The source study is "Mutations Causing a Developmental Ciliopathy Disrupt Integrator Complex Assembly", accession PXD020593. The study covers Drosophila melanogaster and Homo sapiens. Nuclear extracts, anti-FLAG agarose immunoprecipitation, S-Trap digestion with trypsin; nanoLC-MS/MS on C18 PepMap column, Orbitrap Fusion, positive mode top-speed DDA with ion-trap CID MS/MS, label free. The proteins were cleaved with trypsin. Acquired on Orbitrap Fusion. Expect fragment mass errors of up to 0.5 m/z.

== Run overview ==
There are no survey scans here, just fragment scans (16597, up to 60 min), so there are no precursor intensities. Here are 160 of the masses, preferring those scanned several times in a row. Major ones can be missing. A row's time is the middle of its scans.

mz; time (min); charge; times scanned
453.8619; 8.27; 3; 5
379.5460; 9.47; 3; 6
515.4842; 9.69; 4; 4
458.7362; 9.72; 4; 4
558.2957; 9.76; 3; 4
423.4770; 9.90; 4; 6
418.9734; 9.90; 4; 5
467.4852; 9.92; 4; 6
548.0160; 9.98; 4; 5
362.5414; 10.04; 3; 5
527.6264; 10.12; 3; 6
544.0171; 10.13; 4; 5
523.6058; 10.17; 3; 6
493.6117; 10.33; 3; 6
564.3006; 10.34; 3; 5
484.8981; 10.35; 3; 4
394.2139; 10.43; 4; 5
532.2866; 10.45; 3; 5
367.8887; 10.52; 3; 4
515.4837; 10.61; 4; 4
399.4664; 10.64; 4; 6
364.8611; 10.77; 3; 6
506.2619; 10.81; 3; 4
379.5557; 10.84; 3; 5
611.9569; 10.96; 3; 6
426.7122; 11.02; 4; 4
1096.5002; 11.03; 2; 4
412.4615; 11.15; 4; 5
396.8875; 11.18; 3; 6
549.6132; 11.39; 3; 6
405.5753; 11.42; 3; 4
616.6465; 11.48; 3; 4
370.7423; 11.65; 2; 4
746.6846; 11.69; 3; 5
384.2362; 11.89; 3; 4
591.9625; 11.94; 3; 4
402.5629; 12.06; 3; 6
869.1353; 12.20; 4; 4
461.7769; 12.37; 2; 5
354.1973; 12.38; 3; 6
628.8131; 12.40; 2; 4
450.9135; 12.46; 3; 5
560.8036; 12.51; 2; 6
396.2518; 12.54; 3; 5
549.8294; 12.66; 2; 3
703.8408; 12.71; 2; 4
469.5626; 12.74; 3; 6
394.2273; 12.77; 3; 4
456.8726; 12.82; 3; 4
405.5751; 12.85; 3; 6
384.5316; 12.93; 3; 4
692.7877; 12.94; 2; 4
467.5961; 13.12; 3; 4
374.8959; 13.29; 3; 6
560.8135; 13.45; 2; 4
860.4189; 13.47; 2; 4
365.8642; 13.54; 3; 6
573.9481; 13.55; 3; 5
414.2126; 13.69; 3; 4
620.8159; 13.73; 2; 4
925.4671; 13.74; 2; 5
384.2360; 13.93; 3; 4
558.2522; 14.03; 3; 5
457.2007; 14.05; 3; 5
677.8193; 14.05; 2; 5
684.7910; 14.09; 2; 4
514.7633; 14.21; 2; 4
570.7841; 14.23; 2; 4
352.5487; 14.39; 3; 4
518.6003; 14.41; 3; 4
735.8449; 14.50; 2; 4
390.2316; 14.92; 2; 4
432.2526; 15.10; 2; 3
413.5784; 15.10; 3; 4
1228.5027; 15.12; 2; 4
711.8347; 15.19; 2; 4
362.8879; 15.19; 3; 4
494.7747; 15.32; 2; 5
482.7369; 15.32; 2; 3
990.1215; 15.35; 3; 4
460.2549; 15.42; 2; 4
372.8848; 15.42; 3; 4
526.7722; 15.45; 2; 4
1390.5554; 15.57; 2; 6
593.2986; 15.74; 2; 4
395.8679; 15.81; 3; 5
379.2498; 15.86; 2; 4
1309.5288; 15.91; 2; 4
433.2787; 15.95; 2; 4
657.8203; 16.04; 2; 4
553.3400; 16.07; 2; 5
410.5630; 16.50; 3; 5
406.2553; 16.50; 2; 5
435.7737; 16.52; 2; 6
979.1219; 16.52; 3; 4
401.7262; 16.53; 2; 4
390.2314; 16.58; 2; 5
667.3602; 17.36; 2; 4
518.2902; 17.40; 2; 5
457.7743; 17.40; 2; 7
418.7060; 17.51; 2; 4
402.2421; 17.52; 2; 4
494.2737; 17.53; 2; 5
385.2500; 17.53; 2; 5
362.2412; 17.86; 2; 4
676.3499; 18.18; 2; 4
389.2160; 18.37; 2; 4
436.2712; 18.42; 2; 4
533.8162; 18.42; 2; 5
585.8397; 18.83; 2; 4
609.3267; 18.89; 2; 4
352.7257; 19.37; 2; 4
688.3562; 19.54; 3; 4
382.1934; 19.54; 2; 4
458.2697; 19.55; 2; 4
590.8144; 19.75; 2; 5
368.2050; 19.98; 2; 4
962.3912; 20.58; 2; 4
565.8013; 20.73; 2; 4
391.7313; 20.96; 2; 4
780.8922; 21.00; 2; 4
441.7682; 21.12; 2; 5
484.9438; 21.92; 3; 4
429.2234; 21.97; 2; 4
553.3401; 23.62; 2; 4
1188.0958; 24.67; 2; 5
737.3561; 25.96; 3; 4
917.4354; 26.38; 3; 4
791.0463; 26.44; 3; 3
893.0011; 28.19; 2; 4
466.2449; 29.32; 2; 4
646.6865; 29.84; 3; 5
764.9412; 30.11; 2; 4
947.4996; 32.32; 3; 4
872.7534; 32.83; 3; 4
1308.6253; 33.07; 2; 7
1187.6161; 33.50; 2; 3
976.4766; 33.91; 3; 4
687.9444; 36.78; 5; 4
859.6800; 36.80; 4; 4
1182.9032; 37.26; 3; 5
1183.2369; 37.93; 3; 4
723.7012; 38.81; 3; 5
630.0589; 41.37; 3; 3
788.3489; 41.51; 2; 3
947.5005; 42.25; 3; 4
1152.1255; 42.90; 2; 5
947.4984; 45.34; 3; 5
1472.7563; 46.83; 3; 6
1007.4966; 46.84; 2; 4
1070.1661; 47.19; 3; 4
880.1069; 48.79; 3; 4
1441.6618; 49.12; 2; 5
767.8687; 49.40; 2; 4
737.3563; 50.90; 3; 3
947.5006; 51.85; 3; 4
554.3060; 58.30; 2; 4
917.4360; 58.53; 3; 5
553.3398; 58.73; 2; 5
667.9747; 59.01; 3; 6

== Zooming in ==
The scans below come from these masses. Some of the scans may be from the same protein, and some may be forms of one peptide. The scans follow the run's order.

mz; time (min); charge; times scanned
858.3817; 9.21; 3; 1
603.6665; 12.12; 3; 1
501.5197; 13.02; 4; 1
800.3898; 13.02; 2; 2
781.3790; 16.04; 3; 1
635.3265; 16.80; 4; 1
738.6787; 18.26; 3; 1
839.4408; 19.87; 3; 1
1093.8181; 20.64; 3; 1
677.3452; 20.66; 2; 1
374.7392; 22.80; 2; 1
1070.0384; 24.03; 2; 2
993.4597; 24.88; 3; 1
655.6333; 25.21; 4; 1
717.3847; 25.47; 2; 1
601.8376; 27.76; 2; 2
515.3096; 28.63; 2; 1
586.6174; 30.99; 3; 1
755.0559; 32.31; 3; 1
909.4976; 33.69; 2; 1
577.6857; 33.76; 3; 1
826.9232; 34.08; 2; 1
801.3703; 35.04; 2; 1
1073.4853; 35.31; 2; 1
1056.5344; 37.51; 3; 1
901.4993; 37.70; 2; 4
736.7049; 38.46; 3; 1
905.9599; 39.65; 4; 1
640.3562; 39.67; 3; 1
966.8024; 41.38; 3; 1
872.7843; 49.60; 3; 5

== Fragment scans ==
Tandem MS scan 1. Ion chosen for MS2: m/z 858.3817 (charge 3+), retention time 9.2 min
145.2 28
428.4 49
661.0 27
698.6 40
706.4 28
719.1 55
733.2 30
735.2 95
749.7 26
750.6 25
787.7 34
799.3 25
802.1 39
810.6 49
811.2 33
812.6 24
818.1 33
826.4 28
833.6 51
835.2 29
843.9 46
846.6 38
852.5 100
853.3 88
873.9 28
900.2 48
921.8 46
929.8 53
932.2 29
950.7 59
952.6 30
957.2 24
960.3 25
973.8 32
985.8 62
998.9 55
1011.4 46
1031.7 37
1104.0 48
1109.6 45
Leading candidate: no reliable match

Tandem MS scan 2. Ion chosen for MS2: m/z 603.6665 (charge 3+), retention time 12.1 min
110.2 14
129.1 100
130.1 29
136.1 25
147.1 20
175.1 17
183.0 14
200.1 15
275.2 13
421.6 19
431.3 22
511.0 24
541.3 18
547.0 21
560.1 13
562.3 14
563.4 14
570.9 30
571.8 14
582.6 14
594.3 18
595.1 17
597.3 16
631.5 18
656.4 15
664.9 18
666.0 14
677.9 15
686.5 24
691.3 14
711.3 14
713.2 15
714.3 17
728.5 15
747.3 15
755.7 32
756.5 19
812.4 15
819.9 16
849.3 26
Leading candidate: VAKPNTIHVSSSEAIQK (0.90)
Annotation: 129.1 is y1-H2O+, 755.7 is y14++, 570.9 is y16+++, 849.3 is y8+, 431.3 is b8++, 147.1 is y1+, 594.3 is b6-NH3+, 819.9 is y15++, 110.2 is Imm-H, 711.3 is b14++, 275.2 is y2+

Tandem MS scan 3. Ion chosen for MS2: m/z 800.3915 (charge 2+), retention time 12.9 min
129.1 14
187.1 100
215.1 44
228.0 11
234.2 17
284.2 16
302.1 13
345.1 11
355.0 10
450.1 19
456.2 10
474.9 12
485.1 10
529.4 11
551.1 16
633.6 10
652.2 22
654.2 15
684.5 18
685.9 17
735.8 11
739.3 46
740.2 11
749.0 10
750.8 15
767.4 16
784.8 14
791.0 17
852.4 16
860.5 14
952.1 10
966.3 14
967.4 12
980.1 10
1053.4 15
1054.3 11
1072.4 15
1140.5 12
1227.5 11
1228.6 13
Leading candidate: TLSASSSNISTTSESK (0.99)
Annotation: 187.1 is a2+, 739.3 is y7+, 215.1 is b2+, 652.2 is y6+, 450.1 is y4+, 234.2 is y2+, 852.4 is y8+, 284.2 is b3-H2O+, 551.1 is y5+, 1053.4 is y10+, 966.3 is y9+, 129.1 is y1-H2O+, 302.1 is b3+, 1140.5 is y11+, 1054.3 is y10+ isotope, 740.2 is y7+ isotope, 1227.5 is y12+, 345.1 is a4+ or y3-H2O+

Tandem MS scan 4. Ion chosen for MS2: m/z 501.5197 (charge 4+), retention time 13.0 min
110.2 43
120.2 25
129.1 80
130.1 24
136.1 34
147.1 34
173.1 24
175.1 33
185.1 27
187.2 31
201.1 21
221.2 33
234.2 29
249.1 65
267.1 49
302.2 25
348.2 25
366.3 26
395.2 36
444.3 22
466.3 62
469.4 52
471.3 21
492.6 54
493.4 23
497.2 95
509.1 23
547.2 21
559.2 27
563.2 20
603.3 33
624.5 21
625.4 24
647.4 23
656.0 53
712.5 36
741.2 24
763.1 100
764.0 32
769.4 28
Leading candidate: EHVITIQRPPTQHAYGR (0.99)
Annotation: 763.1 is y13++, 497.2 is p-H2O++++, 249.1 is b2-H2O+, 466.3 is y4+, 656.0 is y11++, 267.1 is b2+, 110.2 is Imm-H, 712.5 is y12++, 395.2 is y3+, 136.1 is Imm-Y, 603.3 is y5+, 175.1 is y1+, 769.4 is b13++, 366.3 is b3+ or y6++, 348.2 is b3-H2O+, 302.2 is y5++, 625.4 is y16+++, 509.1 is y13+++

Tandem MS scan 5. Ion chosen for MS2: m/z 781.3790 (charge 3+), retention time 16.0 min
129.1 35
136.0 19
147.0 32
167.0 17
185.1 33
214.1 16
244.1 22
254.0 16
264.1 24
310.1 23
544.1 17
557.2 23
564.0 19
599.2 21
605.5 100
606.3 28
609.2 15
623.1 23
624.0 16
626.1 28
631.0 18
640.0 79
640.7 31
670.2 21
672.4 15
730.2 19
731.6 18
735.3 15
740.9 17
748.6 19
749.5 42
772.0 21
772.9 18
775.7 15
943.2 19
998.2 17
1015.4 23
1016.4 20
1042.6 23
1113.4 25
Leading candidate: KSAEKPTDAAMDVDNVAPEEPK (0.90)
Annotation: 129.1 is y1-H2O+, 147.0 is y1+, 244.1 is y2+, 599.2 is y5+, 670.2 is y6+, 730.2 is b14++, 544.1 is b5+, 998.2 is y9+, 672.4 is y12++

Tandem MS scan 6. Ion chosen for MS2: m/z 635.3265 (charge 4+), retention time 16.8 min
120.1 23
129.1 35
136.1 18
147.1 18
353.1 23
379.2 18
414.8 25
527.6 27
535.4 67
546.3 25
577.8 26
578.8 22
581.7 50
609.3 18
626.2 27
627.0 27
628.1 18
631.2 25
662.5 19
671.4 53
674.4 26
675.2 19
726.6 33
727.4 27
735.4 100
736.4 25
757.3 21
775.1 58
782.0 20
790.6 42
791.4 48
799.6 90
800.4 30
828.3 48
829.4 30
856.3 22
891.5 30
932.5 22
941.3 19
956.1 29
Leading candidate: SQHFQEALQQLRPSVNEQDRK (0.99)
Annotation: 735.4 is y12++, 799.6 is y13++, 535.4 is b9++, 775.1 is y19+++, 671.4 is y11++, 828.3 is b7+, 129.1 is y1-H2O+, 829.4 is b7+ isotope, 891.5 is y15++, 956.1 is y16++, 546.3 is y4+, 414.8 is b7++, 353.1 is b3+, 120.1 is Imm-F, 856.3 is y14++, 932.5 is b16++, 757.3 is b6+, 662.5 is y11-H2O++, 941.3 is b8+, 147.1 is y1+, 379.2 is b6++

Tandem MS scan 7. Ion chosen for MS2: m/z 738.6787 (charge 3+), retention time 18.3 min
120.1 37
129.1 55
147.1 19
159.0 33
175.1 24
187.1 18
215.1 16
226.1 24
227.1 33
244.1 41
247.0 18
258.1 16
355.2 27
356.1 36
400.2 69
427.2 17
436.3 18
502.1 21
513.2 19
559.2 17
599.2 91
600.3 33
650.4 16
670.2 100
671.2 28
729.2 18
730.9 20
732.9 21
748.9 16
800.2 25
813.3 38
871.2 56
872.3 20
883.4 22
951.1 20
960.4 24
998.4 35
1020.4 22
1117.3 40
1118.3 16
Compared with scan 5, the neutral mass is about 128.10 Da lighter. The peaks in common include scan 5's y1+, y2+, y5+, y6+ and y9+.
Leading candidate: SAEKPTDAAMDVDNVAPEEPK (0.99)
Annotation: 670.2 is y6+, 599.2 is y5+, 871.2 is b9+, 129.1 is y1-H2O+, 244.1 is y2+, 1117.3 is b11+, 998.4 is y9+, 600.3 is y5+ isotope, 159.0 is b2+, 671.2 is y6+ isotope, 355.2 is y3-H2O+, 800.2 is b8+, 226.1 is y2-H2O+, 883.4 is y8+, 502.1 is y4+, 732.9 is p-H2O+++, 872.3 is b9+ isotope, 513.2 is b5+, 147.1 is y1+, 436.3 is b9++, 729.2 is b7+, 187.1 is y3++, 559.2 is b11++, 1118.3 is b11+ isotope

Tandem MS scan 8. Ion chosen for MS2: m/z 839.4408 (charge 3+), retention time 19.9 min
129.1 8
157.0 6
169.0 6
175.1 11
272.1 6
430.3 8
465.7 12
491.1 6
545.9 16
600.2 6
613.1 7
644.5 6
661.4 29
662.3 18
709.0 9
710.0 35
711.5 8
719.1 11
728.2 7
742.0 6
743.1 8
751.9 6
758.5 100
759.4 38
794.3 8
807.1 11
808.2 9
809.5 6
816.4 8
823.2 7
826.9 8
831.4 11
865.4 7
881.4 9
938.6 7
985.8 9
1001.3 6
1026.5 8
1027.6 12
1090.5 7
Leading candidate: TTN[+0.9840]GDGVAAAAAPPPPTPAVQGSALKR (0.90)
Annotation: 758.5 is y15++, 710.0 is y14++, 661.4 is y13++, 465.7 is b11++ or y9++, 175.1 is y1+, 831.4 is a10+, 985.8 is y21++, 1026.5 is y10+, 865.4 is y18++, 157.0 is y1-H2O+, 1001.3 is b12+

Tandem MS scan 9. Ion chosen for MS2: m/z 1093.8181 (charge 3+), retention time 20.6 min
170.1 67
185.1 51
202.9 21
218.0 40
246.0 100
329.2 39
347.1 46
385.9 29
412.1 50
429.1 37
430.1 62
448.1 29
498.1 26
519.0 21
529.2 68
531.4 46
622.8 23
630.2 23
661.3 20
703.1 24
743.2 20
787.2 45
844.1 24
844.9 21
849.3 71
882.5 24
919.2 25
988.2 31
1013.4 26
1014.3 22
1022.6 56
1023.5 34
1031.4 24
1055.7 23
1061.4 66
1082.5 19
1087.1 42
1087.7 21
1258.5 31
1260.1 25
Leading candidate: NMTTVTLDDDEPSEDAGETPVPDSKGEETAK as its M+1 isotope (0.90)
Annotation: 246.0 is b2+, 849.3 is y8+, 1061.4 is y10+, 430.1 is b4-H2O+ or y4-H2O+, 1022.6 is y20++, 347.1 is b3+, 531.4 is y10++, 1087.1 is y21++, 218.0 is y2+, 448.1 is b4+ or y4+, 1013.4 is y20-H2O++, 630.2 is b6-H2O+, 1055.7 is y30+++, 1087.7 is p-H2O+++, 743.2 is b7-H2O+

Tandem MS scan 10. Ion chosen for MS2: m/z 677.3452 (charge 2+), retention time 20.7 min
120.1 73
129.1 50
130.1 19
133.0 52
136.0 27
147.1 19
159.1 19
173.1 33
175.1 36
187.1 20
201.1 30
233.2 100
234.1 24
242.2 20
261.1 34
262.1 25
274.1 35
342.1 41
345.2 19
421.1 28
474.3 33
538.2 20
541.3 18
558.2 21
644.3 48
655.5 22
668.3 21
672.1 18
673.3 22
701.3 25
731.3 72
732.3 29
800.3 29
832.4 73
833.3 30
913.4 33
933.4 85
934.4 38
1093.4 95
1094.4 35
Leading candidate: FLC[+57.0215]TTSGIAEVR (0.99)
Annotation: 233.2 is a2+, 1093.4 is y10+, 933.4 is y9+, 832.4 is y8+, 731.3 is y7+, 644.3 is y6+, 934.4 is y9+ isotope, 175.1 is y1+, 274.1 is y2+, 1094.4 is y10+ isotope, 261.1 is b2+, 474.3 is y4+, 833.3 is y8+ isotope, 732.3 is y7+ isotope, 421.1 is b3+, 668.3 is p-H2O++, 538.2 is y10-H2O++

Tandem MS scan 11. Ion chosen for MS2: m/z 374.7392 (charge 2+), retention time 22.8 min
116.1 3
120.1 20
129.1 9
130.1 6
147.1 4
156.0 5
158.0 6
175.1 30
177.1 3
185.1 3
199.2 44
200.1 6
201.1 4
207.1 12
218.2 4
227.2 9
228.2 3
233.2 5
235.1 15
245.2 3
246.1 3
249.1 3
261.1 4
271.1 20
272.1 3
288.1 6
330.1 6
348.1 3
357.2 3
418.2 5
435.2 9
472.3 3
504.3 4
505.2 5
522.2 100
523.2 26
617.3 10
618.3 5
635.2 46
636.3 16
Leading candidate: no peptide assigned

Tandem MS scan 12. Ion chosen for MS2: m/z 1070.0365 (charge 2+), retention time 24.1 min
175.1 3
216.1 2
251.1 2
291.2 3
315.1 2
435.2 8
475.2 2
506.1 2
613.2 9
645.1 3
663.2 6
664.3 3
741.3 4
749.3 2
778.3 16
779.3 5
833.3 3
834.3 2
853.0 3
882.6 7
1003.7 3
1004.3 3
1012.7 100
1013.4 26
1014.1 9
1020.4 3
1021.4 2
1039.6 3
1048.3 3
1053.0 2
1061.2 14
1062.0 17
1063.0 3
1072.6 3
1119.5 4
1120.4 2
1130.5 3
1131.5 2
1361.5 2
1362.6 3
Leading candidate: YPDPLIHANDSVQVDIASGK (0.25); else DYRPNYELDPLTRAM[+15.9949]IR (0.25)
Different peptides fit this precursor.
Annotation, assuming the first: 1062.0 is p-NH3++, 1061.2 is p-H2O++, 882.6 is y17++, 1119.5 is b10-NH3+, 1004.3 is b9-NH3+, 291.2 is y3+, 475.2 is y5+, 1120.4 is b10-NH3+ isotope

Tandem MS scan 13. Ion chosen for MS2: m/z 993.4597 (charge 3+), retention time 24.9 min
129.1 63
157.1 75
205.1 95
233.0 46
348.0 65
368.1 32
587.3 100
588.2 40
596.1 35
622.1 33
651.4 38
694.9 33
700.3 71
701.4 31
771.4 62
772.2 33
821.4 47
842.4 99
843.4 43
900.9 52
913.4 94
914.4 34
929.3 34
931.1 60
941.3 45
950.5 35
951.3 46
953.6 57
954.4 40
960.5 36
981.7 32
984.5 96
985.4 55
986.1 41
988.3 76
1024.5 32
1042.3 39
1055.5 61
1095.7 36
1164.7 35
Leading candidate: TMDTSDNEDNNNTKEDVAAAAALGQLAAK (0.90)
Annotation: 587.3 is y6+, 842.4 is y9+, 984.5 is y11+, 205.1 is a2+, 913.4 is y10+, 700.3 is y7+, 348.0 is b3+, 771.4 is y8+, 1055.5 is y12+, 233.0 is b2+, 843.4 is y9+ isotope, 588.2 is y6+ isotope, 1164.7 is y23++, 914.4 is y10+ isotope, 772.2 is y8+ isotope, 701.4 is y7+ isotope

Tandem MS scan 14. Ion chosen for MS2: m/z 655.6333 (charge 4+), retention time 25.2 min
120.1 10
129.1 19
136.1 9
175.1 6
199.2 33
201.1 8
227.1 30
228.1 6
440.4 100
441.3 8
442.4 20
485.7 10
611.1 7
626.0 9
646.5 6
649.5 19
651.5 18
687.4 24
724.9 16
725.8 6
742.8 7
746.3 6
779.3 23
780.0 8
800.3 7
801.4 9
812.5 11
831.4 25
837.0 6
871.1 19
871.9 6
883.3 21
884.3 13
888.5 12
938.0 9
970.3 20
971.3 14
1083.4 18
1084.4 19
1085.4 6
Leading candidate: KGVYILAATNRPDIIDPAILRPGR (0.90)
Annotation: 440.4 is y8++, 831.4 is y23+++, 687.4 is y19+++, 779.3 is y21+++, 649.5 is y18+++, 871.1 is b16++, 651.5 is p-H2O++++, 724.9 is y20+++, 812.5 is y22+++, 626.0 is y17+++, 136.1 is Imm-Y, 938.0 is y17++, 611.1 is y11++, 646.5 is a6+, 175.1 is y1+

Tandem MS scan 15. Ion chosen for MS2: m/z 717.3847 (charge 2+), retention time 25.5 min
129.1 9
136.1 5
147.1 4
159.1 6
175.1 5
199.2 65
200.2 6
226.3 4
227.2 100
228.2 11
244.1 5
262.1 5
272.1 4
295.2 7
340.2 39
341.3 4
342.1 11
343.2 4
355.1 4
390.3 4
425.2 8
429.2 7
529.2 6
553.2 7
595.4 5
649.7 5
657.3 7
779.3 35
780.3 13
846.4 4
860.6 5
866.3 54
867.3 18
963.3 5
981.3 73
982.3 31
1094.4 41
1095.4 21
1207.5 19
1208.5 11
Leading candidate: LLLLDSPEQYSR (0.99)
Annotation: 227.2 is b2+, 981.3 is y8+, 199.2 is a2+, 866.3 is y7+, 1094.4 is y9+, 340.2 is b3+, 779.3 is y6+, 982.3 is y8+ isotope, 1095.4 is y9+ isotope, 1207.5 is y10+, 867.3 is y7+ isotope, 780.3 is y6+ isotope, 1208.5 is y10+ isotope, 425.2 is y3+, 553.2 is y4+, 244.1 is y2-H2O+, 175.1 is y1+, 262.1 is y2+, 136.1 is Imm-Y, 963.3 is y8-H2O+, 595.4 is y10-H2O++, 390.3 is y6++

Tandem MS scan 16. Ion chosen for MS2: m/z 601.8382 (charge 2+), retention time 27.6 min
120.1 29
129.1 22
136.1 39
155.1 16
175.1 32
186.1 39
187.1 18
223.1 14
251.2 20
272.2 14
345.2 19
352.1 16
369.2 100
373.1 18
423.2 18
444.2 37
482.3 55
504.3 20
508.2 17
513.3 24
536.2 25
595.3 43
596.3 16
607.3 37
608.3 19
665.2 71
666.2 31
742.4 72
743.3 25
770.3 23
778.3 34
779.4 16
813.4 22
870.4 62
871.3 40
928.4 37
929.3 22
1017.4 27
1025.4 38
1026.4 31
Leading candidate: ANFGAFILPPR (0.99)
Annotation: 369.2 is y3+, 742.4 is y6+, 870.4 is y8+, 482.3 is y4+, 595.3 is y5+, 871.3 is y8+ isotope, 186.1 is b2+, 444.2 is b5-NH3+, 175.1 is y1+, 120.1 is Imm-F, 1017.4 is y9+, 743.3 is y6+ isotope, 813.4 is y7+, 608.3 is b6+, 373.1 is b4-NH3+, 596.3 is y5+ isotope, 352.1 is y3-NH3+, 272.2 is y2+

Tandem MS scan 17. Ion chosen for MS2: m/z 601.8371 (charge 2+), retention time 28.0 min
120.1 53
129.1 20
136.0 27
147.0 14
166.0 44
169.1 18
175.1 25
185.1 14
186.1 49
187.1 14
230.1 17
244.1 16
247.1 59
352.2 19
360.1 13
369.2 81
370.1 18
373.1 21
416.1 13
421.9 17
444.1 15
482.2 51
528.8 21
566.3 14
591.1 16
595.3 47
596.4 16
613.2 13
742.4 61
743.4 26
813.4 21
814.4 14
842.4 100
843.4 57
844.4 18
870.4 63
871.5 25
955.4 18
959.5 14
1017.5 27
Same precursor as scan 16 and at about the same time. The peaks in common include that scan's y1+, y3+, y4+, y5+, y6+, y7+, y8+ and y9+.
Leading candidate: ANFGAFILPPR (0.99)
Annotation: 369.2 is y3+, 870.4 is y8+, 742.4 is y6+, 120.1 is Imm-F, 482.2 is y4+, 186.1 is b2+, 595.3 is y5+, 1017.5 is y9+, 743.4 is y6+ isotope, 871.5 is y8+ isotope, 175.1 is y1+, 813.4 is y7+, 373.1 is b4-NH3+, 352.2 is y3-NH3+, 169.1 is b2-NH3+, 370.1 is y3+ isotope, 596.4 is y5+ isotope, 591.1 is b6-NH3+, 444.1 is b5-NH3+, 566.3 is y10++, 814.4 is y7+ isotope

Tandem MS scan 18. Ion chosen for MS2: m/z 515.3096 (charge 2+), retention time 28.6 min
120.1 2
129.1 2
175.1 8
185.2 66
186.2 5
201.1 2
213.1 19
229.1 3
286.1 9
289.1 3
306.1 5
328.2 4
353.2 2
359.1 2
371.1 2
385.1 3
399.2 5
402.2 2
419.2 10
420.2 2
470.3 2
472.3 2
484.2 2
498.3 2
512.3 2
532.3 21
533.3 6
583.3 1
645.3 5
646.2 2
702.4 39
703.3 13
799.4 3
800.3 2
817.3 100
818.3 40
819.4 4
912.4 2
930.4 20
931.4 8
Leading candidate: VLDGLLIMR (0.99)
Annotation: 817.3 is y7+, 185.2 is a2+, 818.3 is y7+ isotope, 702.4 is y6+, 532.3 is y4+, 930.4 is y8+, 213.1 is b2+, 703.3 is y6+ isotope, 419.2 is y3+, 175.1 is y1+, 931.4 is y8+ isotope, 533.3 is y4+ isotope, 645.3 is y5+, 306.1 is y2+, 328.2 is b3+, 385.1 is b4+, 289.1 is y2-NH3+, 799.4 is y7-H2O+, 470.3 is a5+, 402.2 is y3-NH3+, 912.4 is y8-H2O+, 646.2 is y5+ isotope, 420.2 is y3+ isotope, 498.3 is b5+

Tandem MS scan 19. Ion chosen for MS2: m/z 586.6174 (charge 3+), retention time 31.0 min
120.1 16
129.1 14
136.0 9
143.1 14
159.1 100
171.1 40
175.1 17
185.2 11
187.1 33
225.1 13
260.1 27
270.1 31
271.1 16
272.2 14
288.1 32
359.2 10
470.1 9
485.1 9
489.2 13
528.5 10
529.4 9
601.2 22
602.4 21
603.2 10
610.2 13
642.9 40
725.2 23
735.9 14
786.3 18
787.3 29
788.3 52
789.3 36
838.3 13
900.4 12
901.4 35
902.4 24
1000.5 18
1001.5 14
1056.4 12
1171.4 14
Leading candidate: SVTWLDSMLDFC[+57.0215]KR (0.99)
Annotation: 159.1 is Imm-W, 642.9 is y10++, 187.1 is b2+, 288.1 is b3+, 270.1 is b3-H2O+, 260.1 is a3+, 725.2 is y5+, 786.3 is y12++, 175.1 is y1+, 120.1 is Imm-F, 735.9 is y11++, 1171.4 is y9+, 610.2 is y4+, 838.3 is y6+, 1056.4 is y8+, 485.1 is y7++ or y11-H2O+++

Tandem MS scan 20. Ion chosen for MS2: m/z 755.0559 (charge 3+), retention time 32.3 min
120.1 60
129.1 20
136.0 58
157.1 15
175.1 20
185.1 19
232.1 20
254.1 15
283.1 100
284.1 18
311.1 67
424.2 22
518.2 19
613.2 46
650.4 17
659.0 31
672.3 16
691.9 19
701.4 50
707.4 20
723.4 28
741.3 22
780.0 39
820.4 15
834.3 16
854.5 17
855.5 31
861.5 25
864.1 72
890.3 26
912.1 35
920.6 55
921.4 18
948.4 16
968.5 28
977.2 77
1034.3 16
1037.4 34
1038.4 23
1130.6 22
Leading candidate: FYLLSLINHQTNWDTIER (0.99)
Annotation: 283.1 is a2+, 977.2 is y16++, 864.1 is y14++, 311.1 is b2+, 120.1 is Imm-F, 136.0 is Imm-Y, 920.6 is y15++, 424.2 is b3+, 707.4 is y11++, 175.1 is y1+, 518.2 is y4+, 650.4 is y10++, 1034.3 is y8+, 157.1 is y1-H2O+, 820.4 is y13++

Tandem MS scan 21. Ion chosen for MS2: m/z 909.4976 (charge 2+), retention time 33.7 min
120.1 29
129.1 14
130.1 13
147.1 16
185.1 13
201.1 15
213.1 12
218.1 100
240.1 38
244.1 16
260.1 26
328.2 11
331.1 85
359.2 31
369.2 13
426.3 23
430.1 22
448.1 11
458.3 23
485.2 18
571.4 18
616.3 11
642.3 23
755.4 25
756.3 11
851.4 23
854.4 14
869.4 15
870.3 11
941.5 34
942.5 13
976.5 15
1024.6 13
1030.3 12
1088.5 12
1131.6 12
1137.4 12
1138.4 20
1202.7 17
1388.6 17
Leading candidate: GC[+57.0215]IVDANM[+15.9949]SVLALVVLK (0.99)
Annotation: 218.1 is b2+, 331.1 is b3+, 941.5 is y9+, 359.2 is y3+, 260.1 is y2+, 755.4 is y7+, 642.3 is y6+, 458.3 is y4+, 430.1 is b4+, 571.4 is y5+, 1388.6 is y13+, 1202.7 is y11+, 147.1 is y1+, 129.1 is y1-H2O+, 942.5 is y9+ isotope, 1088.5 is y10+, 616.3 is b6+, 756.3 is y7+ isotope

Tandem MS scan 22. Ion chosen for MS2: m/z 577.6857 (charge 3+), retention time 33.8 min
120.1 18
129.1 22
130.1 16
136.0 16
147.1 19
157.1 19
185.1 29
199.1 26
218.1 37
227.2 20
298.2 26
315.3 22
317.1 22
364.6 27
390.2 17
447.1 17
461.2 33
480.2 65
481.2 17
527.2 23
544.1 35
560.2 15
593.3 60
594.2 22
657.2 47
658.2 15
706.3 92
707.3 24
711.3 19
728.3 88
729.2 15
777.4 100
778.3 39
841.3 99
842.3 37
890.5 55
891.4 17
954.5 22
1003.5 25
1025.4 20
Leading candidate: SKVDNIALLALIYVAK (0.99)
Annotation: 777.4 is y7+, 841.3 is b8+, 706.3 is y6+, 728.3 is b7+, 480.2 is y4+, 593.3 is y5+, 890.5 is y8+, 657.2 is b6+, 778.3 is y7+ isotope, 218.1 is y2+, 842.3 is b8+ isotope, 544.1 is b5+, 364.6 is b7++, 298.2 is b3-NH3+, 1003.5 is y9+, 707.3 is y6+ isotope, 527.2 is b5-NH3+, 129.1 is y1-H2O+, 954.5 is b9+, 317.1 is y3+, 1025.4 is b10+, 147.1 is y1+, 711.3 is b7-NH3+, 481.2 is y4+ isotope, 891.4 is y8+ isotope, 136.0 is Imm-Y, 658.2 is b6+ isotope, 729.2 is b7+ isotope

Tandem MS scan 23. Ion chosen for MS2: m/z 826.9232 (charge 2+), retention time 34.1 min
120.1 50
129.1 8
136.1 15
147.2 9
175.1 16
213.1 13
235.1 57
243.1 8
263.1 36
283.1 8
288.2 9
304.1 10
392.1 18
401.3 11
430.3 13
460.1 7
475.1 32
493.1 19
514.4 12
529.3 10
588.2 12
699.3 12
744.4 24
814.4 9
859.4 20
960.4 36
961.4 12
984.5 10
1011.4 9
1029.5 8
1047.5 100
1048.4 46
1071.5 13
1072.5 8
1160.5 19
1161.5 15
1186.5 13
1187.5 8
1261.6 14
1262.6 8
Leading candidate: DFETLSTDTELLLR (0.99)
Annotation: 1047.5 is y9+, 235.1 is a2+, 120.1 is Imm-F, 1048.4 is y9+ isotope, 960.4 is y8+, 263.1 is b2+, 475.1 is b4-H2O+, 744.4 is y6+, 859.4 is y7+, 1160.5 is y10+, 493.1 is b4+, 392.1 is b3+, 175.1 is y1+, 1161.5 is y10+ isotope, 1261.6 is y11+, 430.3 is y7++, 961.4 is y8+ isotope, 514.4 is y4+, 588.2 is b5-H2O+, 401.3 is y3+, 288.2 is y2+, 1262.6 is y11+ isotope, 1029.5 is y9-H2O+

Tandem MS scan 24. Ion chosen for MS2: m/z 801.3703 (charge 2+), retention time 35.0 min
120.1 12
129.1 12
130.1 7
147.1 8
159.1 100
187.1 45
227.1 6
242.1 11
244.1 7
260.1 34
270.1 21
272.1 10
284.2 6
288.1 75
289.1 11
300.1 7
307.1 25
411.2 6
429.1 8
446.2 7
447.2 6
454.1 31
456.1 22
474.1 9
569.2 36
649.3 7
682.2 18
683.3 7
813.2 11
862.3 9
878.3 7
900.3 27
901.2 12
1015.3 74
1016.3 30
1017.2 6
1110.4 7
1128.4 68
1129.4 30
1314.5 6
Compared with scan 19, this peptide measures about 156.10 Da lighter. Shared peaks include scan 19's b2+ and b3+. Shifted by that mass: scan 19's y4+ to 454.1 (y3+ here), y5+ to 569.2 (y4+ here), y6+ to 682.2 (y5+ here), y8+ to 900.3 (y7+ here), y9+ to 1015.3 (y8+ here).
Leading candidate: SVTWLDSMLDFC[+57.0215]K (0.99)
Annotation: 288.1 is b3+, 1015.3 is y8+, 1128.4 is y9+, 187.1 is b2+, 569.2 is y4+, 260.1 is a3+, 454.1 is y3+, 1129.4 is y9+ isotope, 1016.3 is y8+ isotope, 900.3 is y7+, 307.1 is y2+, 456.1 is b4-H2O+, 270.1 is b3-H2O+, 682.2 is y5+, 901.2 is y7+ isotope, 120.1 is Imm-F, 129.1 is y1-H2O+, 813.2 is y6+, 474.1 is b4+, 147.1 is y1+, 1110.4 is y9-H2O+, 446.2 is a4+, 683.3 is y5+ isotope, 1314.5 is y10+

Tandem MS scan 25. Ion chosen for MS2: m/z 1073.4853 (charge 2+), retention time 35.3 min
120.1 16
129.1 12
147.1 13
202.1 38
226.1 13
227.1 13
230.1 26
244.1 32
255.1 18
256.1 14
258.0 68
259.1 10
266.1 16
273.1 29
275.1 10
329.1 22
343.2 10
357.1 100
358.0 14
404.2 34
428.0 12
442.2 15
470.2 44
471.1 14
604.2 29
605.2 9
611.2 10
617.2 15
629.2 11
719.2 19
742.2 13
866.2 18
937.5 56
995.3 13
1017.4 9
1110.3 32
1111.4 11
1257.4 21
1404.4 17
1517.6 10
Leading candidate: NSAPC[+57.0215]VIFFDEFDSLC[+57.0215]PK (0.99)
Annotation: 937.5 is y15++, 202.1 is b2+, 404.2 is y3+, 1110.3 is y9+, 244.1 is y2+, 604.2 is y5+, 273.1 is b3+, 1257.4 is y10+, 719.2 is y6+, 255.1 is b3-H2O+, 866.2 is y7+, 1404.4 is y11+, 120.1 is Imm-F, 147.1 is y1+, 227.1 is y2-NH3+, 995.3 is y8+, 226.1 is y2-H2O+, 742.2 is b7+, 129.1 is y1-H2O+, 629.2 is b6+, 1111.4 is y9+ isotope, 1517.6 is y12+, 611.2 is b6-H2O+, 605.2 is y5+ isotope

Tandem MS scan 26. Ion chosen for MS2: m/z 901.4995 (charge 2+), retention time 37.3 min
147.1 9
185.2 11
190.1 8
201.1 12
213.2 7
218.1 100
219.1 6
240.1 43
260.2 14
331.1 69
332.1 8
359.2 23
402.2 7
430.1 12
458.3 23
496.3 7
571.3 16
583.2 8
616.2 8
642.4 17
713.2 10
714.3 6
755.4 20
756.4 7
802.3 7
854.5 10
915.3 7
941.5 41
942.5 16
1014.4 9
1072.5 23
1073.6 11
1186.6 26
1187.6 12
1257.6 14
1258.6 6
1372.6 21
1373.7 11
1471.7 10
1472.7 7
Against scan 21, this peptide measures about 16.00 Da lighter. Recurring here: scan 21's y1+, y2+, y3+, y4+, y5+, y6+, y7+ and y9+. Shifted by that mass: that scan's y10+ to 1072.5, y11+ to 1186.6, y13+ to 1372.6.
Leading candidate: GC[+57.0215]IVDANMSVLALVVLK (0.99)
Annotation: 218.1 is b2+, 331.1 is b3+, 941.5 is y9+, 1186.6 is y11+, 359.2 is y3+, 1072.5 is y10+, 458.3 is y4+, 1372.6 is y13+, 755.4 is y7+, 642.4 is y6+, 571.3 is y5+, 942.5 is y9+ isotope, 1257.6 is y12+, 260.2 is y2+, 430.1 is b4+, 1187.6 is y11+ isotope, 1373.7 is y13+ isotope, 1073.6 is y10+ isotope, 854.5 is y8+, 1471.7 is y14+, 713.2 is b7-NH3+, 147.1 is y1+, 616.2 is b6+, 190.1 is a2+, 402.2 is a4+, 1472.7 is y14+ isotope, 756.4 is y7+ isotope, 1258.6 is y12+ isotope

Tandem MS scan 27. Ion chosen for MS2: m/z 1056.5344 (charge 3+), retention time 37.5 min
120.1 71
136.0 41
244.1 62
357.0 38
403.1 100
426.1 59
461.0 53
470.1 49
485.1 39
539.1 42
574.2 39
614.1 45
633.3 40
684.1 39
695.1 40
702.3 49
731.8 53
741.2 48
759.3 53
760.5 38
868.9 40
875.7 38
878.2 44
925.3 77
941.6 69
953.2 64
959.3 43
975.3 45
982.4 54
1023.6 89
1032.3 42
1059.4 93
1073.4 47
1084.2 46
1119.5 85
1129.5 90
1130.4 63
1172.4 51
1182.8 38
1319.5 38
Leading candidate: IREVFDQAIGYSPC[+57.0215]VLFIDEIDAIGGNR (0.90)
Annotation: 403.1 is y4+, 1059.4 is y10+, 1129.5 is b10+, 925.3 is b16++, 120.1 is Imm-F, 1130.4 is b10+ isotope, 1172.4 is y11+, 702.3 is y7+, 959.3 is b8+, 136.0 is Imm-Y, 868.9 is b15++, 1319.5 is y12+

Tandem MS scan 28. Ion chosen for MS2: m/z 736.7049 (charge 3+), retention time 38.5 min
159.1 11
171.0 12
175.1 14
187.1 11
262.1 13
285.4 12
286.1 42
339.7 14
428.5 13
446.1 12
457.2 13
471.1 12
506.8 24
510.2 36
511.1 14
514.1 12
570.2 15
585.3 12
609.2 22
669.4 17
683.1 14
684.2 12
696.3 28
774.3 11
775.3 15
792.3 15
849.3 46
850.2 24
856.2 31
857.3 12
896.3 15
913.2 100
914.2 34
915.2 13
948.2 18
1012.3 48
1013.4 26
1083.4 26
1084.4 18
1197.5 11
Leading candidate: ADVVNAITEVLAVGC[+57.0215]SVTM[+15.9949]SR (0.99)
Annotation: 913.2 is y8+, 1012.3 is y9+, 286.1 is b3+, 510.2 is y4+, 914.2 is y8+ isotope, 856.2 is y7+, 696.3 is y6+, 1083.4 is y10+, 1013.4 is y9+ isotope, 506.8 is b10++ or y9++, 609.2 is y5+, 1084.4 is y10+ isotope, 570.2 is b6+, 896.3 is b9-NH3+ or y8-NH3+, 683.1 is b7+, 175.1 is y1+, 511.1 is y4+ isotope, 457.2 is y8++ or b9++, 428.5 is y7++, 262.1 is y2+, 857.3 is y7+ isotope, 471.1 is a5+, 159.1 is a2+, 187.1 is b2+

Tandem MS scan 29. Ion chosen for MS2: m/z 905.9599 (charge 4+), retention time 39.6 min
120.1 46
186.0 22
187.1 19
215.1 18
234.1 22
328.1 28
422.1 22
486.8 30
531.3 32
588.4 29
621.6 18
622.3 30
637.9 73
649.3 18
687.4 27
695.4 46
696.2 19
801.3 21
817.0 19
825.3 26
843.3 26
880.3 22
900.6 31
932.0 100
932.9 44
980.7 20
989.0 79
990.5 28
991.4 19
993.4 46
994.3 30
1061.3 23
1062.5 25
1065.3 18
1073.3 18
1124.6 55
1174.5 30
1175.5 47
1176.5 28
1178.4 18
Leading candidate: VPVFGELTFANVVGTINPQAQNFLALAC[+57.0215]HYDSK (0.90)
Annotation: 932.0 is y16++, 989.0 is y17++, 637.9 is b12++, 1124.6 is y20++, 1175.5 is b11+, 120.1 is Imm-F, 993.4 is y8+, 531.3 is b10++, 1174.5 is y21++ or y32+++, 994.3 is y8+ isotope, 588.4 is b11++, 1176.5 is b11+ isotope, 990.5 is b9+, 687.4 is b13++, 825.3 is b8-H2O+, 843.3 is b8+, 1061.3 is b10+, 880.3 is y7+, 234.1 is y2+, 991.4 is b9+ isotope, 649.3 is y5+, 621.6 is y16+++

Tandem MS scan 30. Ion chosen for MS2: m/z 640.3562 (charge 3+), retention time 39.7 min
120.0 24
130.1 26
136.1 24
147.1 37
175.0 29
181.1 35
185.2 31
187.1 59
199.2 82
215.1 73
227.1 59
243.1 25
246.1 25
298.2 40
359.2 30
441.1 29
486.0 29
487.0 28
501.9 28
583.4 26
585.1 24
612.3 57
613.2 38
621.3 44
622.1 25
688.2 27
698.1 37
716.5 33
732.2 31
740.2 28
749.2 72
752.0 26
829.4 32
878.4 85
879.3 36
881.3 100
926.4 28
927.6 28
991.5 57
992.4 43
Leading candidate: LLAMLDTAVLEQFDLVK (0.99)
Annotation: 878.4 is y7+, 199.2 is a2+, 749.2 is y6+, 227.1 is b2+, 991.5 is y8+, 621.3 is y5+, 992.4 is y8+ isotope, 298.2 is b3+, 147.1 is y1+, 879.3 is y7+ isotope, 829.4 is b8+, 359.2 is y3+, 130.1 is y1-NH3+, 246.1 is y2+, 120.0 is Imm-F

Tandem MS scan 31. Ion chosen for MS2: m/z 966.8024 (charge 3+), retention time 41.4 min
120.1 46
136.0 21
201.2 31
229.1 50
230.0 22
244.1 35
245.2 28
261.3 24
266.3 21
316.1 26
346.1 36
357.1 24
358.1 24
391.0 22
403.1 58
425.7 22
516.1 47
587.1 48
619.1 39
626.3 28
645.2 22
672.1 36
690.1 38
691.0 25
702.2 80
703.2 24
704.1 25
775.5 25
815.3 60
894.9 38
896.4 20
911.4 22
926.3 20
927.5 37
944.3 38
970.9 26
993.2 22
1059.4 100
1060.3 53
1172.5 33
Against scan 27, the neutral mass is about 269.20 Da lighter. Recurring here: scan 27's y4+, y7+, y10+ and y11+. Moved by the same mass: that scan's b8+ to 690.1 (b6+ here).
Leading candidate: EVFDQAIGYSPC[+57.0215]VLFIDEIDAIGGNR (0.99)
Annotation: 1059.4 is y10+, 702.2 is y7+, 815.3 is y8+, 403.1 is y4+, 1060.3 is y10+ isotope, 229.1 is b2+, 587.1 is y6+, 516.1 is y5+, 120.1 is Imm-F, 619.1 is b5+, 690.1 is b6+, 894.9 is y16++, 944.3 is y9+, 672.1 is b6-H2O+, 346.1 is y3+, 1172.5 is y11+, 703.2 is y7+ isotope, 911.4 is b16-H2O++, 136.0 is Imm-Y, 926.3 is y9-H2O+

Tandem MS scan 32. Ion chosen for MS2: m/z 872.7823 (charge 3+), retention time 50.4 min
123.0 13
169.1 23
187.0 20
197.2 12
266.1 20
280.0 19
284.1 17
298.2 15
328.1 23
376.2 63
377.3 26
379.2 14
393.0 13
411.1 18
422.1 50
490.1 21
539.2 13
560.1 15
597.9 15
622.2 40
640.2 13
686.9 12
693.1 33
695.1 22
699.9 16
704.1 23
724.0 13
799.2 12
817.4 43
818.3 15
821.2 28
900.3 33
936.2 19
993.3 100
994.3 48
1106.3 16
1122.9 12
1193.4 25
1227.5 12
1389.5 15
Leading candidate: no confident match

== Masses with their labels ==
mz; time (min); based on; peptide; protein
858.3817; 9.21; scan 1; not assigned; -
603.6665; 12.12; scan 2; VAKPNTIHVSSSEAIQK; smid
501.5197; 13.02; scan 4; EHVITIQRPPTQHAYGR; Nuak
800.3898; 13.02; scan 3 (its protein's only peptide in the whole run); TLSASSSNISTTSESK; Myd88 (rests on one peptide)
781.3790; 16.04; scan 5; KSAEKPTDAAMDVDNVAPEEPK; smid
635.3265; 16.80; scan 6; SQHFQEALQQLRPSVNEQDRK; smid
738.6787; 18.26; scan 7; SAEKPTDAAMDVDNVAPEEPK; smid
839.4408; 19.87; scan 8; TTN[+0.9840]GDGVAAAAAPPPPTPAVQGSALKR; smid
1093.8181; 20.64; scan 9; NMTTVTLDDDEPSEDAGETPVPDSKGEETAK as its M+1 isotope; smid
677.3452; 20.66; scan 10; FLC[+57.0215]TTSGIAEVR; IntS1
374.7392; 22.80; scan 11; not assigned; -
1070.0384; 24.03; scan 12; YPDPLIHANDSVQVDIASGK (only a guess); RpS4, if the peptide is right
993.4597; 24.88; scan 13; TMDTSDNEDNNNTKEDVAAAAALGQLAAK; RE18252p (Q9VJK4)
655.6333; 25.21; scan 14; KGVYILAATNRPDIIDPAILRPGR; smid
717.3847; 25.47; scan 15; LLLLDSPEQYSR; IntS1
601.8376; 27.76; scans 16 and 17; ANFGAFILPPR; RE18252p (Q9VJK4)
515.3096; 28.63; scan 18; VLDGLLIMR; Peptidyl-prolyl cis-trans isomerase (Q4V5H1)
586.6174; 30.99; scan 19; SVTWLDSMLDFC[+57.0215]KR; IP13307p (Q4V527)
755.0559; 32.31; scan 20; FYLLSLINHQTNWDTIER; IntS1
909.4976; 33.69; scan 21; GC[+57.0215]IVDANM[+15.9949]SVLALVVLK; RpS6
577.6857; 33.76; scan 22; SKVDNIALLALIYVAK; IntS1
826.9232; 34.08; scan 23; DFETLSTDTELLLR; IntS1
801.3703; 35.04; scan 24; SVTWLDSMLDFC[+57.0215]K; IP13307p (Q4V527)
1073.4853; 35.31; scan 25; NSAPC[+57.0215]VIFFDEFDSLC[+57.0215]PK; smid
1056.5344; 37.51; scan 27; IREVFDQAIGYSPC[+57.0215]VLFIDEIDAIGGNR; smid
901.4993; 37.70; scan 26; GC[+57.0215]IVDANMSVLALVVLK; RpS6
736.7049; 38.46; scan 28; ADVVNAITEVLAVGC[+57.0215]SVTM[+15.9949]SR; IntS1
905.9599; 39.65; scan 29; VPVFGELTFANVVGTINPQAQNFLALAC[+57.0215]HYDSK; QC
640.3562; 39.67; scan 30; LLAMLDTAVLEQFDLVK; IntS1
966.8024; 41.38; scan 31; EVFDQAIGYSPC[+57.0215]VLFIDEIDAIGGNR; smid
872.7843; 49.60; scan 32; not assigned; -

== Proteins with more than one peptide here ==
- Scans 2, 5, 6, 7, 8, 9, 14, 25, 27 and 31: 10 peptides of Smallminded, isoform A (smid, Q9VS62). These scans cover residues 135-161, 176-192, 332-359, 490-520, 569-590, 753-770, 799-822 and 904-924 of its 944 residues.
- Scans 10, 15, 20, 22, 23, 28 and 30: 7 peptides of Integrator complex subunit 1 (IntS1, Q9W1C5). These scans cover residues 131-146, 330-341, 595-606, 1193-1209, 1323-1343, 1486-1503 and 1676-1689 of its 2053 residues.
- Scans 13, 16 and 17: 2 peptides of RE18252p (Dmel\CG5953, Q9VJK4). These scans cover residues 345-373 and 559-569 of its 701 residues.
- Scans 19 and 24: 2 peptides of IP13307p (CG15415, Q4V527). These scans cover residues 346-359 of its 790 residues.